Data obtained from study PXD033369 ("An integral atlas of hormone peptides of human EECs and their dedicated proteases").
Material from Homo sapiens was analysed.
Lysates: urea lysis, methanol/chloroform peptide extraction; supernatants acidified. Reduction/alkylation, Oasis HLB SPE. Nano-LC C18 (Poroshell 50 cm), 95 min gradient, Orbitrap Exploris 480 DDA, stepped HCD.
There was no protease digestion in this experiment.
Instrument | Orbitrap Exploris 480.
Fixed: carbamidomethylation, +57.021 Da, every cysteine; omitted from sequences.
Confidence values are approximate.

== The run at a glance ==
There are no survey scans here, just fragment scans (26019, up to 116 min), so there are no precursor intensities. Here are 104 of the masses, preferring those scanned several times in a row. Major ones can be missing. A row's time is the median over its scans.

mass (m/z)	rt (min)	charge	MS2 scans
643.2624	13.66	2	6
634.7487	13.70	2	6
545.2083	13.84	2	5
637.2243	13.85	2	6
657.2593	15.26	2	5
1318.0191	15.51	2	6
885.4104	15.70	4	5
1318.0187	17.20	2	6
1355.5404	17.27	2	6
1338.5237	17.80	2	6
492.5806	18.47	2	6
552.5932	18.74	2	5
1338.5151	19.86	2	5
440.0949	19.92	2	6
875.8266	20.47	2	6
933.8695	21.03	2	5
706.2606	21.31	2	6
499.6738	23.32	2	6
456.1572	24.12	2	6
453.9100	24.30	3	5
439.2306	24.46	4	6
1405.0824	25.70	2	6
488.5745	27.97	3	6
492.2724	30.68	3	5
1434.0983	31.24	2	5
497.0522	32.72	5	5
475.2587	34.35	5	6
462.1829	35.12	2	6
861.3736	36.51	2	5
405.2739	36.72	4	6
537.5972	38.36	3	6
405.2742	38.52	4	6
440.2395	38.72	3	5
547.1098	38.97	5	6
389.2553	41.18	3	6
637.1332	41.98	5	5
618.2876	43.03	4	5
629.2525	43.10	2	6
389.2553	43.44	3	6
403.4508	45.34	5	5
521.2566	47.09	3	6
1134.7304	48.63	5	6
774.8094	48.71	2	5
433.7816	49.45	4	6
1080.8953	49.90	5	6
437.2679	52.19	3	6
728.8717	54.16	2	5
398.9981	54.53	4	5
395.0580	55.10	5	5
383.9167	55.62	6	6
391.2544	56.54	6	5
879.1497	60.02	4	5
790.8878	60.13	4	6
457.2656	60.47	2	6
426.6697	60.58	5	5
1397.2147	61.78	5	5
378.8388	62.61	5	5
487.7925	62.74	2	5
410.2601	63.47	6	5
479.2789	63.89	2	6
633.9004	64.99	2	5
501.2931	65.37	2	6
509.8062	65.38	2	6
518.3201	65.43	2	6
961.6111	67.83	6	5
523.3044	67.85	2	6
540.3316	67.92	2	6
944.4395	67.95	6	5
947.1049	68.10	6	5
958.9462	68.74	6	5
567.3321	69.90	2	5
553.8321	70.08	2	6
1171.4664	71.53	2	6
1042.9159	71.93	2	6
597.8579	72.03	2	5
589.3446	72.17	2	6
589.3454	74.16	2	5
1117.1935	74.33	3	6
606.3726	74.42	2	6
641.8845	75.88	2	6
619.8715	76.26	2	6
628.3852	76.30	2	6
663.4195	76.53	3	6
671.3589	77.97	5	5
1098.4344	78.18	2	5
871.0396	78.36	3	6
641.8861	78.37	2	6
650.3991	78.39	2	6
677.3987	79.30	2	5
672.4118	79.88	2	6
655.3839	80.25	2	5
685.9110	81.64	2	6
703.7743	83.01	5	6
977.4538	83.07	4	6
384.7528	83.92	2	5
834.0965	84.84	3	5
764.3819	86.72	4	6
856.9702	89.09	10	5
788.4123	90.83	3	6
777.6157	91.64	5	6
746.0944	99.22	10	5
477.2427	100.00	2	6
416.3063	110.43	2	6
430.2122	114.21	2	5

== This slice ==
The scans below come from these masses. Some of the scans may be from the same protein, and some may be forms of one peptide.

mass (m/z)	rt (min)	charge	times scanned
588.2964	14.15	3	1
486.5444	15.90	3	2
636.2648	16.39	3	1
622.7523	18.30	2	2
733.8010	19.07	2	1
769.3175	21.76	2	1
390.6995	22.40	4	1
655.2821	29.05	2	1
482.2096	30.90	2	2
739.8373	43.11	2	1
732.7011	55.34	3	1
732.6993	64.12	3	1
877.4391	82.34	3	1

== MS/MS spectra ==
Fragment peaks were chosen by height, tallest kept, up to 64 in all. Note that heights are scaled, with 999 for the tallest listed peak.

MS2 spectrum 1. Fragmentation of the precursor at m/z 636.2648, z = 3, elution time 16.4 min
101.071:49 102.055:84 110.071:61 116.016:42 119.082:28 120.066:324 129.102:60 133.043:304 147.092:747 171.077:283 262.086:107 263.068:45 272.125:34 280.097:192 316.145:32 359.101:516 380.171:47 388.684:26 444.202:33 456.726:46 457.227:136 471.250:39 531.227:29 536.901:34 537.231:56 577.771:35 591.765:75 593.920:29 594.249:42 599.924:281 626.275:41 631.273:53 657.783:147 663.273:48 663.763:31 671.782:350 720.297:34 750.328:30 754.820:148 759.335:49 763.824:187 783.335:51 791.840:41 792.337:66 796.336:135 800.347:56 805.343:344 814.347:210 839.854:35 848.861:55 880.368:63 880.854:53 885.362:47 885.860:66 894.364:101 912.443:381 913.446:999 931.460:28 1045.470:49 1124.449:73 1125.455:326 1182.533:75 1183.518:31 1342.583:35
Annotated peaks: [(120.066, "y1 +T"), (280.097, "y2 +C"), (471.250, "b4"), (631.273, "b5 +C"), (316.145, "b5^2"), (759.335, "b6 +Q"), (380.171, "b6^2"), (444.202, "b7^2 +Q"), (1045.470, "b9 +GT"), (1182.533, "b10 +H"), (591.765, "b10^2"), (671.782, "b11^2 +C"), (763.824, "b13^2 +PS"), (814.347, "b14^2 +T"), (894.364, "b15^2 +C"), (102.055, "y1-18"), (262.086, "y2-18"), (663.273, "b11-17^2"), (754.820, "b13-18^2"), (805.343, "b14-18^2"), (885.362, "b15-18^2"), (885.860, "b15-17^2"), (101.071, "immonium Q"), (110.071, "immonium H"), (133.043, "immonium C(cam)")]
Candidates:
- GRWACQQGTHCPSTCT (very strong)
From: Mucin-6 (MUC6, Q6W4X9)

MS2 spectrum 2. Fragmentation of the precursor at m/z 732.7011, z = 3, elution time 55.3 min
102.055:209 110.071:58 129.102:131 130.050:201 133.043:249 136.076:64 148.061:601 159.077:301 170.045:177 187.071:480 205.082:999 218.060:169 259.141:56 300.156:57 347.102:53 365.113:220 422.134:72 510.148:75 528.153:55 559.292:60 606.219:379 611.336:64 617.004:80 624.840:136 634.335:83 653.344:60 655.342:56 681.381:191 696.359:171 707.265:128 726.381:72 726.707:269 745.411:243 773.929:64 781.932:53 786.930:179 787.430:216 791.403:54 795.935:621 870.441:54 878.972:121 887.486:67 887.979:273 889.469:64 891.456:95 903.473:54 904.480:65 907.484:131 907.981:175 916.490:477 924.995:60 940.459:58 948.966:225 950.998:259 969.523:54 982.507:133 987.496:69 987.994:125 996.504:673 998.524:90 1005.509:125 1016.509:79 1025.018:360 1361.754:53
Annotated peaks: [(148.061, "y1 +E"), (205.082, "y2 +G"), (365.113, "y3 +C"), (422.134, "y4 +G"), (606.219, "y6 +PS"), (707.265, "y7 +T"), (891.456, "y16^2"), (948.966, "y17^2 +D"), (1005.509, "y18^2 +I"), (187.071, "b2 +DA"), (300.156, "b3 +I"), (870.441, "b8"), (998.524, "b9 +K"), (624.840, "b11^2 +HL"), (1361.754, "b12 +I"), (681.381, "b12^2"), (745.411, "b13^2 +Q"), (795.935, "b14^2 +T"), (887.979, "b16^2 +PS"), (916.490, "b17^2 +G"), (996.504, "b18^2 +C"), (1025.018, "b19^2 +G"), (130.050, "y1-18"), (347.102, "y3-18"), (940.459, "y17-17^2"), (559.292, "b10-18^2"), (786.930, "b14-18^2"), (878.972, "b16-18^2"), (907.484, "b17-18^2"), (907.981, "b17-17^2"), (987.496, "b18-18^2"), (987.994, "b18-17^2"), (1016.509, "b19-17^2"), (159.077, "a2"), (218.060, "internal GC"), (102.055, "immonium E"), (110.071, "immonium H"), (133.043, "immonium C(cam)"), (787.430, "b14-18^2 isotope")]
Candidates:
- DAIDGERLKHLIQTPSGCGE (very strong)
From: Complement C3 (C3, Q2UVX4, Bos taurus), a common contaminant

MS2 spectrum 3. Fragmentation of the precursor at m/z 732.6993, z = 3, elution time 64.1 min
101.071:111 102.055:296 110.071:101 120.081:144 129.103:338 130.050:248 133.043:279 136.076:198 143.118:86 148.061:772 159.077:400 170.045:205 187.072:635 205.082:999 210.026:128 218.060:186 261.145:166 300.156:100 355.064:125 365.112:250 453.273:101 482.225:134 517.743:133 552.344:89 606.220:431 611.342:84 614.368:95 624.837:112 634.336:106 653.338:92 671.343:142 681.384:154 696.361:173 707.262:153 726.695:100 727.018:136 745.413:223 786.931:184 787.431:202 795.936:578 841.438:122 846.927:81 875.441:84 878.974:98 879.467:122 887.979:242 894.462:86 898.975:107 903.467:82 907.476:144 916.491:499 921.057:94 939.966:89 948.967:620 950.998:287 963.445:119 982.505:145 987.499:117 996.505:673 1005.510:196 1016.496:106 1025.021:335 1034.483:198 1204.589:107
Same precursor as scan 2, but 9 min later. Recurring here: that scan's b19^2, y1, y2, y3, y6, y7, y17^2 and y18^2.
Annotated peaks: [(148.061, "y1 +E"), (205.082, "y2 +G"), (365.112, "y3 +C"), (606.220, "y6 +PSG"), (707.262, "y7 +T"), (948.967, "y17^2"), (1005.510, "y18^2 +I"), (187.072, "b2 +DA"), (300.156, "b3 +I"), (624.837, "b11^2"), (681.384, "b12^2 +I"), (745.413, "b13^2 +Q"), (795.936, "b14^2 +T"), (887.979, "b16^2 +PS"), (916.491, "b17^2 +G"), (996.505, "b18^2 +C"), (1025.021, "b19^2 +G"), (130.050, "y1-18"), (939.966, "y17-18^2"), (786.931, "b14-18^2"), (878.974, "b16-18^2"), (879.467, "b16-17^2"), (907.476, "b17-18^2"), (987.499, "b18-18^2"), (1016.496, "b19-17^2"), (159.077, "a2"), (726.695, "prec-18^3"), (727.018, "prec-17^3"), (218.060, "internal GC"), (101.071, "immonium Q"), (102.055, "immonium E"), (110.071, "immonium H"), (133.043, "immonium C(cam)"), (787.431, "b14-18^2 isotope")]
Candidates:
- DAIDGERLKHLIQTPSGCGE (very strong)
From: Complement C3 (C3, Q2UVX4, Bos taurus), a common contaminant

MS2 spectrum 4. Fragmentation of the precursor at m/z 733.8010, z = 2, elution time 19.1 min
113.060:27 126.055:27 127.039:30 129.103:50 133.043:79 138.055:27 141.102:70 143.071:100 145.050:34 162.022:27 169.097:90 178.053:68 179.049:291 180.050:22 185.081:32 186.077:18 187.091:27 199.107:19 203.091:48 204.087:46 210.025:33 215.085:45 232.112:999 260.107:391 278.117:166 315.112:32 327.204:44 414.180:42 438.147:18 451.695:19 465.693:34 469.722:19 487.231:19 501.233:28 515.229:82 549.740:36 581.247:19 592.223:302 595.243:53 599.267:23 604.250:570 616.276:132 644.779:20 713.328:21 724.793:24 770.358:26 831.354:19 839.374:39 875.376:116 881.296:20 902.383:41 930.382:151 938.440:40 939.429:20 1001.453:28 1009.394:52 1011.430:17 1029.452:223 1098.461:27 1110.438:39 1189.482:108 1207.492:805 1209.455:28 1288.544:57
Annotated peaks: [(179.049, "y1 +C"), (278.117, "y2 +V"), (438.147, "y3 +C"), (592.223, "y5 +PG"), (881.296, "y7 +CE"), (1009.394, "y8 +K"), (1110.438, "y9 +T"), (1207.492, "y10 +P"), (604.250, "y10^2"), (260.107, "b2 +CV"), (875.376, "b7"), (1029.452, "b9 +PG"), (515.229, "b9^2"), (1189.482, "b10 +C"), (595.243, "b10^2"), (1288.544, "b11 +V"), (644.779, "b11^2"), (133.043, "a1"), (232.112, "a2"), (1001.453, "a9"), (724.793, "prec-18^2"), (199.107, "internal PT"), (315.112, "internal PGC"), (327.204, "internal PTK"), (414.180, "internal PGCV"), (487.231, "internal PTKC"), (616.276, "internal PTKCE"), (713.328, "internal PTKCEP"), (180.050, "y1 isotope")]
Candidates:
- CVPTKCEPGCVC (very strong)
From: Mucin-6 (MUC6, Q6W4X9)

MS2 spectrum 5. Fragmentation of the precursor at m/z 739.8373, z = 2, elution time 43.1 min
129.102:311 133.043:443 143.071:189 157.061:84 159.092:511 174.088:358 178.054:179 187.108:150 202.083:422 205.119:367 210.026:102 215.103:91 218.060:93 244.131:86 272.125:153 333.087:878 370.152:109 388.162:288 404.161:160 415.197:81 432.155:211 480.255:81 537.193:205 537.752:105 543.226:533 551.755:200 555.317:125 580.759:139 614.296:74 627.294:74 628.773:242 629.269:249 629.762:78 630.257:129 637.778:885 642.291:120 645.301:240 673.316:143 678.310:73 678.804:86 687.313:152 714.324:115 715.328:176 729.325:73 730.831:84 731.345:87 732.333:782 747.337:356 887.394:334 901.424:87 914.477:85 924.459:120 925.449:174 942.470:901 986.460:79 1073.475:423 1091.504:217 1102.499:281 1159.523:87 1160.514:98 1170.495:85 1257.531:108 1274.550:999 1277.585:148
Annotated peaks: [(205.119, "y2 +VS"), (537.193, "y5 +CGD"), (747.337, "y7 +PL"), (1091.504, "y10 +KES"), (1277.585, "y11 +W"), (202.083, "b2 +NS"), (388.162, "b3 +W"), (645.301, "b5 +KE"), (732.333, "b6 +S"), (415.197, "b7^2 +P"), (942.470, "b8 +L"), (1102.499, "b9 +C"), (551.755, "b9^2"), (1159.523, "b10 +G"), (1274.550, "b11 +D"), (637.778, "b11^2"), (687.313, "b12^2 +V"), (187.108, "y2-18"), (729.325, "y7-18"), (370.152, "b3-18"), (627.294, "b5-18"), (714.324, "b6-18"), (924.459, "b8-18"), (925.449, "b8-17"), (1257.531, "b11-17"), (628.773, "b11-18^2"), (629.269, "b11-17^2"), (678.310, "b12-18^2"), (678.804, "b12-17^2"), (174.088, "a2"), (914.477, "a8"), (730.831, "prec-18^2"), (215.103, "internal DV"), (218.060, "internal CG"), (272.125, "internal GDV"), (333.087, "internal CGD"), (432.155, "internal CGDV"), (543.226, "internal PLCGD"), (642.291, "internal PLCGDV"), (133.043, "immonium C(cam)"), (159.092, "immonium W")]
Candidates:
- NSWKESPLCGDVS (very strong)
From: Mucin-6 (MUC6, Q6W4X9)

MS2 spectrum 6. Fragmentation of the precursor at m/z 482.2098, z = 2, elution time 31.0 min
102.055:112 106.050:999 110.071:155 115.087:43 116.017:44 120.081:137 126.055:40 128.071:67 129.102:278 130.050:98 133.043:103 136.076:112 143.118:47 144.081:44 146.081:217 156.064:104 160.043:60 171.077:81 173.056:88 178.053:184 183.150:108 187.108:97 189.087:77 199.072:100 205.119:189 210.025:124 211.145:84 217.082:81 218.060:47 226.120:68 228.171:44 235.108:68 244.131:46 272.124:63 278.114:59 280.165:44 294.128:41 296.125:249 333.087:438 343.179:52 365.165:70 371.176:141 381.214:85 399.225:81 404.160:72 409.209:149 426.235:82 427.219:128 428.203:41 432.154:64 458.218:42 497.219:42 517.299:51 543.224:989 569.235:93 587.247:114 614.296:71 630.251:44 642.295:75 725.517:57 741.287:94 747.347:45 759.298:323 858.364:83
Relative to scan 5, this peptide measures about 515.26 Da lighter. Recurring here: scan 5's y2. Shifted by that mass: scan 5's b6 to 217.082 (b2 here), b8 to 427.219 (b4 here), b9 to 587.247 (b5 here), b11 to 759.298 (b7 here).
Annotated peaks: [(106.050, "y1 +S"), (205.119, "y2 +V"), (217.082, "b2 +ES"), (427.219, "b4 +PL"), (587.247, "b5 +C"), (759.298, "b7 +GD"), (858.364, "b8 +V"), (187.108, "y2-18"), (199.072, "b2-18"), (296.125, "b3-18"), (409.209, "b4-18"), (569.235, "b5-18"), (741.287, "b7-18"), (102.055, "a1"), (189.087, "a2"), (399.225, "a4"), (272.124, "internal GDV"), (333.087, "internal CGD"), (371.176, "internal PLC"), (432.154, "internal CGDV"), (543.224, "internal PLCGD"), (642.295, "internal PLCGDV"), (133.043, "immonium C(cam)")]
Candidates:
- ESPLCGDVS (very strong)
From: Mucin-6 (MUC6, Q6W4X9)

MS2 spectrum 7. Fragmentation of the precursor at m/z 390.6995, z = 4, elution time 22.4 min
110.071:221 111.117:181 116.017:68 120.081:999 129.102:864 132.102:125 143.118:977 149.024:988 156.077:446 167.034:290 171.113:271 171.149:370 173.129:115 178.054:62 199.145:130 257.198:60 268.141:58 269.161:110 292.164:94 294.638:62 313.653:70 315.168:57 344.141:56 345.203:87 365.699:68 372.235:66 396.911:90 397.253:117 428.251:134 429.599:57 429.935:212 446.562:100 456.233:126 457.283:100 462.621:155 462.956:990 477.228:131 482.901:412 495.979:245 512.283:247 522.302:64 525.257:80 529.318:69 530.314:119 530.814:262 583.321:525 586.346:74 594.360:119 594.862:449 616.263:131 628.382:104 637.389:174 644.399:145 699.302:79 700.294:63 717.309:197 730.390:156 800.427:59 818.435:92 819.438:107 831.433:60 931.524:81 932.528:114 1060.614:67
Annotated peaks: [(156.077, "y1 +H"), (269.161, "y2 +I"), (397.253, "y3 +K"), (512.283, "y4 +D"), (583.321, "y5 +A"), (292.164, "y5^2"), (730.390, "y6 +F"), (365.699, "y6^2"), (831.433, "y7 +T"), (482.901, "y13^3"), (315.168, "internal ADK"), (428.251, "internal ADKI"), (110.071, "immonium H"), (120.081, "immonium F")]
Candidates:
- IQRGGGCTFADKIH (very strong)
From: E3 ubiquitin-protein ligase RNF128 (RNF128, Q8TEB7)

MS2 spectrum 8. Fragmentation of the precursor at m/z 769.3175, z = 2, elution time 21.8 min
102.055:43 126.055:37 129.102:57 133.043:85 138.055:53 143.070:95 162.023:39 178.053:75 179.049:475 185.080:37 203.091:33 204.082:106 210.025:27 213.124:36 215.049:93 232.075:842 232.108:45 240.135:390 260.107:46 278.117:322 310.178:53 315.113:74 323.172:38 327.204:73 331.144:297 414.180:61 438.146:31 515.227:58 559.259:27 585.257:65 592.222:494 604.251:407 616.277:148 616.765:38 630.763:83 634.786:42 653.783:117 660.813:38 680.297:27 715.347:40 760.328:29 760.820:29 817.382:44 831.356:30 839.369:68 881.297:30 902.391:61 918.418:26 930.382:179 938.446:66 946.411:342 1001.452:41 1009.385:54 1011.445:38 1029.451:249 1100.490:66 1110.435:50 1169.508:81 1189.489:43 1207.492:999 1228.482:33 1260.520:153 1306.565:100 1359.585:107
Relative to scan 4, the neutral mass is about 71.03 Da heavier. Recurring here: scan 4's y2, y3, y5, y7, y8, y9, y10 and y10^2. Moved by the same mass, divided by the ion's charge: that scan's b2 to 331.144 (b3 here), b7 to 946.411 (b8 here), b9 to 1100.490 (b10 here), b10 to 1260.520 (b11 here), b10^2 to 630.763 (b11^2 here).
Annotated peaks: [(179.049, "y1 +C"), (278.117, "y2 +V"), (438.146, "y3 +C"), (592.222, "y5 +PG"), (881.297, "y7 +CE"), (1009.385, "y8 +K"), (1110.435, "y9 +T"), (1207.492, "y10 +P"), (604.251, "y10^2"), (1306.565, "y11 +V"), (653.783, "y11^2"), (232.075, "b2 +AC"), (331.144, "b3 +V"), (946.411, "b8"), (1100.490, "b10 +PG"), (1260.520, "b11 +C"), (630.763, "b11^2"), (1359.585, "b12 +V"), (680.297, "b12^2"), (260.107, "y2-18"), (1189.489, "y10-18"), (204.082, "a2"), (918.418, "a8"), (315.113, "internal PGC"), (327.204, "internal PTK"), (414.180, "internal PGCV"), (515.227, "internal KCEP"), (616.277, "internal PTKCE"), (102.055, "immonium E"), (133.043, "immonium C(cam)")]
Candidates:
- ACVPTKCEPGCVC (very strong)
From: Mucin-6 (MUC6, Q6W4X9)

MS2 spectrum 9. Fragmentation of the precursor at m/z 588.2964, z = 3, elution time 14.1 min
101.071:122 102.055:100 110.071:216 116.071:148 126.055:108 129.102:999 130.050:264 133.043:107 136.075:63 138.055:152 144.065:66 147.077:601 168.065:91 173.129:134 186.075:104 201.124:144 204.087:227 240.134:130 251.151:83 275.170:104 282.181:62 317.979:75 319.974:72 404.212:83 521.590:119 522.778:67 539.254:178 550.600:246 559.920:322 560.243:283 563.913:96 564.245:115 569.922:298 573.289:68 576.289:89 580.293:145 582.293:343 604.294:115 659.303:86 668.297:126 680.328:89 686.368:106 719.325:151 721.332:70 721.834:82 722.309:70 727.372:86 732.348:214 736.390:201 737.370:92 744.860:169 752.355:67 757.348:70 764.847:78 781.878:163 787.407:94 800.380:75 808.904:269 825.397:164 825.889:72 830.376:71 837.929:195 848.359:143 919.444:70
Annotated peaks: [(147.077, "y1 +Q"), (275.170, "y2 +K"), (404.212, "y3 +E"), (604.294, "y5 +AE"), (719.325, "y6 +D"), (848.359, "y7 +E"), (539.254, "y9^2 +TK"), (668.297, "y11^2 +EE"), (732.348, "y12^2 +K"), (781.878, "y13^2 +V"), (521.590, "y13^3"), (825.397, "y14^2 +S"), (550.600, "y14^3"), (201.124, "b2 +LS"), (686.368, "b6"), (787.407, "b7 +T"), (522.778, "b9^2 +KE"), (580.293, "b10^2 +D"), (680.328, "b12^2 +AE"), (744.860, "b13^2 +E"), (808.904, "b14^2 +K"), (130.050, "y1-17"), (659.303, "y11-18^2"), (282.181, "b3-18"), (800.380, "b14-17^2"), (173.129, "a2"), (582.293, "prec-18^3"), (101.071, "immonium Q"), (102.055, "immonium E")]
Candidates:
- LSVKEETKEDAEEKQ (very strong)
From: Ran-specific GTPase-activating protein (RANBP1, P43487)

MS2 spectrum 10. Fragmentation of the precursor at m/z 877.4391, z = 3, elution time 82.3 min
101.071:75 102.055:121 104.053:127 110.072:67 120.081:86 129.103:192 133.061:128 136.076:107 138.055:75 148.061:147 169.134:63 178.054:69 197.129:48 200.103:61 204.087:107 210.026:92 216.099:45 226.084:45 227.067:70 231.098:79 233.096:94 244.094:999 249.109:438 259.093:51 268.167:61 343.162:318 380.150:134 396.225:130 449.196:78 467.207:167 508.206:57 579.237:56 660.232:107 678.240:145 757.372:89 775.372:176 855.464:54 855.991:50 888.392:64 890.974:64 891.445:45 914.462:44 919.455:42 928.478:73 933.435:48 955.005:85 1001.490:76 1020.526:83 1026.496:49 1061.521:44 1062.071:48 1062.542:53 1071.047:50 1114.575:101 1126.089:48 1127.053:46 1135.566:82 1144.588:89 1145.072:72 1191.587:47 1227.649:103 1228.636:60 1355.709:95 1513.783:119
Annotated peaks: [(148.061, "y1 +E"), (249.109, "y2 +T"), (380.150, "y3 +M"), (508.206, "y4 +Q"), (579.237, "y5 +A"), (775.372, "y7 +PV"), (933.435, "y9 +GT"), (1144.588, "y21^2"), (244.094, "b2 +DQ"), (343.162, "b3 +V"), (928.478, "b17^2"), (1126.089, "b21^2"), (1191.587, "b22^2 +M"), (231.098, "y2-18"), (914.462, "y17-18^2"), (1135.566, "y21-18^2"), (226.084, "b2-18"), (227.067, "b2-17"), (919.455, "b17-18^2"), (216.099, "a2"), (169.134, "internal VP-28"), (197.129, "internal VP"), (200.103, "internal AQ"), (233.096, "internal MT"), (268.167, "internal PVA"), (396.225, "internal PVAQ"), (101.071, "immonium Q"), (102.055, "immonium E"), (104.053, "immonium M")]
Candidates:
- DQVPDTESETKILLQGTPVAQMTE (strong)
From: Complement C3 (C3, Q2UVX4, Bos taurus), a common contaminant

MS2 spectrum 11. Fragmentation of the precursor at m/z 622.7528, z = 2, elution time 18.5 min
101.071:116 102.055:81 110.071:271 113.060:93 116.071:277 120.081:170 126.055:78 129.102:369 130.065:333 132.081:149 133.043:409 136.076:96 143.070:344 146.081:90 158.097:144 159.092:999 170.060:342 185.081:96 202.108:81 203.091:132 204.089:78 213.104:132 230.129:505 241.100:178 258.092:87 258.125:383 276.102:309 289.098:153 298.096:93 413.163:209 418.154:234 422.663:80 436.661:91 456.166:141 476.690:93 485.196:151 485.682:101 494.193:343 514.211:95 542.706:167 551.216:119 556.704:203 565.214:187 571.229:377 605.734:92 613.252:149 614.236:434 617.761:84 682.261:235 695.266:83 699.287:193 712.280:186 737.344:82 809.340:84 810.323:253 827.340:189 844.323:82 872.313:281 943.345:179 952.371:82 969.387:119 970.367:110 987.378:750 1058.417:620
Annotated peaks: [(116.071, "y1 +P"), (276.102, "y2 +C"), (413.163, "y3 +H"), (514.211, "y4 +T"), (571.229, "y5 +G"), (699.287, "y6 +Q"), (827.340, "y7 +Q"), (987.378, "y8 +C"), (494.193, "y8^2"), (1058.417, "y9 +A"), (258.125, "b2 +WA"), (418.154, "b3 +C"), (969.387, "b8"), (485.196, "b8^2"), (565.214, "b9^2 +C"), (258.092, "y2-18"), (682.261, "y6-17"), (809.340, "y7-18"), (810.323, "y7-17"), (970.367, "y8-17"), (485.682, "y8-17^2"), (952.371, "b8-17"), (476.690, "b8-17^2"), (556.704, "b9-17^2"), (230.129, "a2"), (614.236, "prec-17^2"), (289.098, "internal CQ"), (298.096, "internal HC"), (456.166, "internal GTHC"), (101.071, "immonium Q"), (110.071, "immonium H"), (133.043, "immonium C(cam)"), (159.092, "immonium W")]
Candidates:
- WACQQGTHCP (very strong)
From: Mucin-6 (MUC6, Q6W4X9)

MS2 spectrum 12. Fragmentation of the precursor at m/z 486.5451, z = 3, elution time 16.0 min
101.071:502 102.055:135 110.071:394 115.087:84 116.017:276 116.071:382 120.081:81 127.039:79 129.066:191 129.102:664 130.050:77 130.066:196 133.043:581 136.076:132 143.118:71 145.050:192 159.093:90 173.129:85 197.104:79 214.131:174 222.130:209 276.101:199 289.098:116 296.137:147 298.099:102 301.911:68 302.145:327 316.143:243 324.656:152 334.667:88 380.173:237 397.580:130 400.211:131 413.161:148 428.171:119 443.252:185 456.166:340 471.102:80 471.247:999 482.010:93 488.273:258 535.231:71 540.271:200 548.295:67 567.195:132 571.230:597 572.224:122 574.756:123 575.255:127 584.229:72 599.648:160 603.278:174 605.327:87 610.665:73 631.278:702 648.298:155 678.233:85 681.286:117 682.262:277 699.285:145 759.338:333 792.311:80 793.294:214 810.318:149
Against scan 11, the neutral mass is about 213.12 Da heavier. Shared peaks include scan 11's y1, y2, y3, y5 and y6. Moved by the same mass: that scan's b2 to 471.247 (b4 here), b3 to 631.278 (b5 here).
Annotated peaks: [(116.071, "y1 +P"), (276.101, "y2 +C"), (413.161, "y3 +H"), (571.230, "y5 +GT"), (699.285, "y6 +Q"), (214.131, "b2 +GR"), (400.211, "b3 +W"), (471.247, "b4 +A"), (631.278, "b5 +C"), (316.143, "b5^2"), (759.338, "b6 +Q"), (380.173, "b6^2"), (681.286, "y6-18"), (682.262, "y6-17"), (810.318, "y7-17"), (197.104, "b2-17"), (443.252, "a4"), (289.098, "internal CQ"), (296.137, "internal GTH"), (298.099, "internal HC"), (456.166, "internal GTHC"), (101.071, "immonium Q"), (110.071, "immonium H"), (133.043, "immonium C(cam)"), (159.093, "immonium W")]
Candidates:
- GRWACQQGTHCP (very strong)
From: Mucin-6 (MUC6, Q6W4X9)

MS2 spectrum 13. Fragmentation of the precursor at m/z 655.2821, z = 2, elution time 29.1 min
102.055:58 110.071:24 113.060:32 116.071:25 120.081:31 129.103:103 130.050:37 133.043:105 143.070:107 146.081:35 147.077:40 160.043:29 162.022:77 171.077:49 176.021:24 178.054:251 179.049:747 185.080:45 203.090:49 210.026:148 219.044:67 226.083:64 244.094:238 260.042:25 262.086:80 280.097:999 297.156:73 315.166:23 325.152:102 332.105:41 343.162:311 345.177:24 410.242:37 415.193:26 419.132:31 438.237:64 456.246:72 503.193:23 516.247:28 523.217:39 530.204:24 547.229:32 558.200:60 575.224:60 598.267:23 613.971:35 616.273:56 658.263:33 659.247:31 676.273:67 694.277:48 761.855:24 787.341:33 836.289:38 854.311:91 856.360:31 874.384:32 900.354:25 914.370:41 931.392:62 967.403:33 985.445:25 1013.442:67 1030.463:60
Annotated peaks: [(179.049, "y1 +C"), (280.097, "y2 +T"), (523.217, "y5 +SGV"), (694.277, "y7 +GN"), (854.311, "y8 +C"), (967.403, "y9 +I"), (244.094, "b2 +EN"), (343.162, "b3 +V"), (456.246, "b4 +I"), (616.273, "b5 +C"), (787.341, "b7 +GN"), (874.384, "b8 +S"), (931.392, "b9 +G"), (1030.463, "b10 +V"), (262.086, "y2-18"), (676.273, "y7-18"), (226.083, "b2-18"), (325.152, "b3-18"), (438.237, "b4-18"), (598.267, "b5-18"), (856.360, "b8-18"), (914.370, "b9-17"), (1013.442, "b10-17"), (102.055, "a1"), (315.166, "a3"), (332.105, "internal CGN"), (345.177, "internal SGVT"), (419.132, "internal CGNS"), (133.043, "immonium C(cam)")]
Candidates:
- ENVICGNSGVTC (very strong)
From: Mucin-6 (MUC6, Q6W4X9)

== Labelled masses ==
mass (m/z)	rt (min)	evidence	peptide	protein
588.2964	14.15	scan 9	LSVKEETKEDAEEKQ	RANBP1
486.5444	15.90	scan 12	GRWACQQGTHCP	MUC6
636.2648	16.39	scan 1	GRWACQQGTHCPSTCT	MUC6
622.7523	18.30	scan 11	WACQQGTHCP	MUC6
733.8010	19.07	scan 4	CVPTKCEPGCVC	MUC6
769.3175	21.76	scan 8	ACVPTKCEPGCVC	MUC6
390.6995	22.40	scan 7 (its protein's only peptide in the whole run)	IQRGGGCTFADKIH	RNF128 (rests on one peptide)
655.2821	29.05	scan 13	ENVICGNSGVTC	MUC6
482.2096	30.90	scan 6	ESPLCGDVS	MUC6
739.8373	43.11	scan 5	NSWKESPLCGDVS	MUC6
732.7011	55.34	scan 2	DAIDGERLKHLIQTPSGCGE	C3 of Bos taurus, a contaminant
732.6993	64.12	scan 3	DAIDGERLKHLIQTPSGCGE	C3 of Bos taurus, a contaminant
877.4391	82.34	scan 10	DQVPDTESETKILLQGTPVAQMTE	C3 of Bos taurus, a contaminant

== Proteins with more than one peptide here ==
- Scans 1, 4, 5, 6, 8, 11, 12 and 13: 8 peptides of Mucin-6 (MUC6, Q6W4X9). These scans cover residues 797-809, 854-869, 913-924 and 1029-1041 of its 2439 residues.
- Scans 2, 3 and 10: 2 peptides of Complement C3 (C3, Q2UVX4, Bos taurus), a common contaminant. These scans cover residues 968-1011 of its 1661 residues.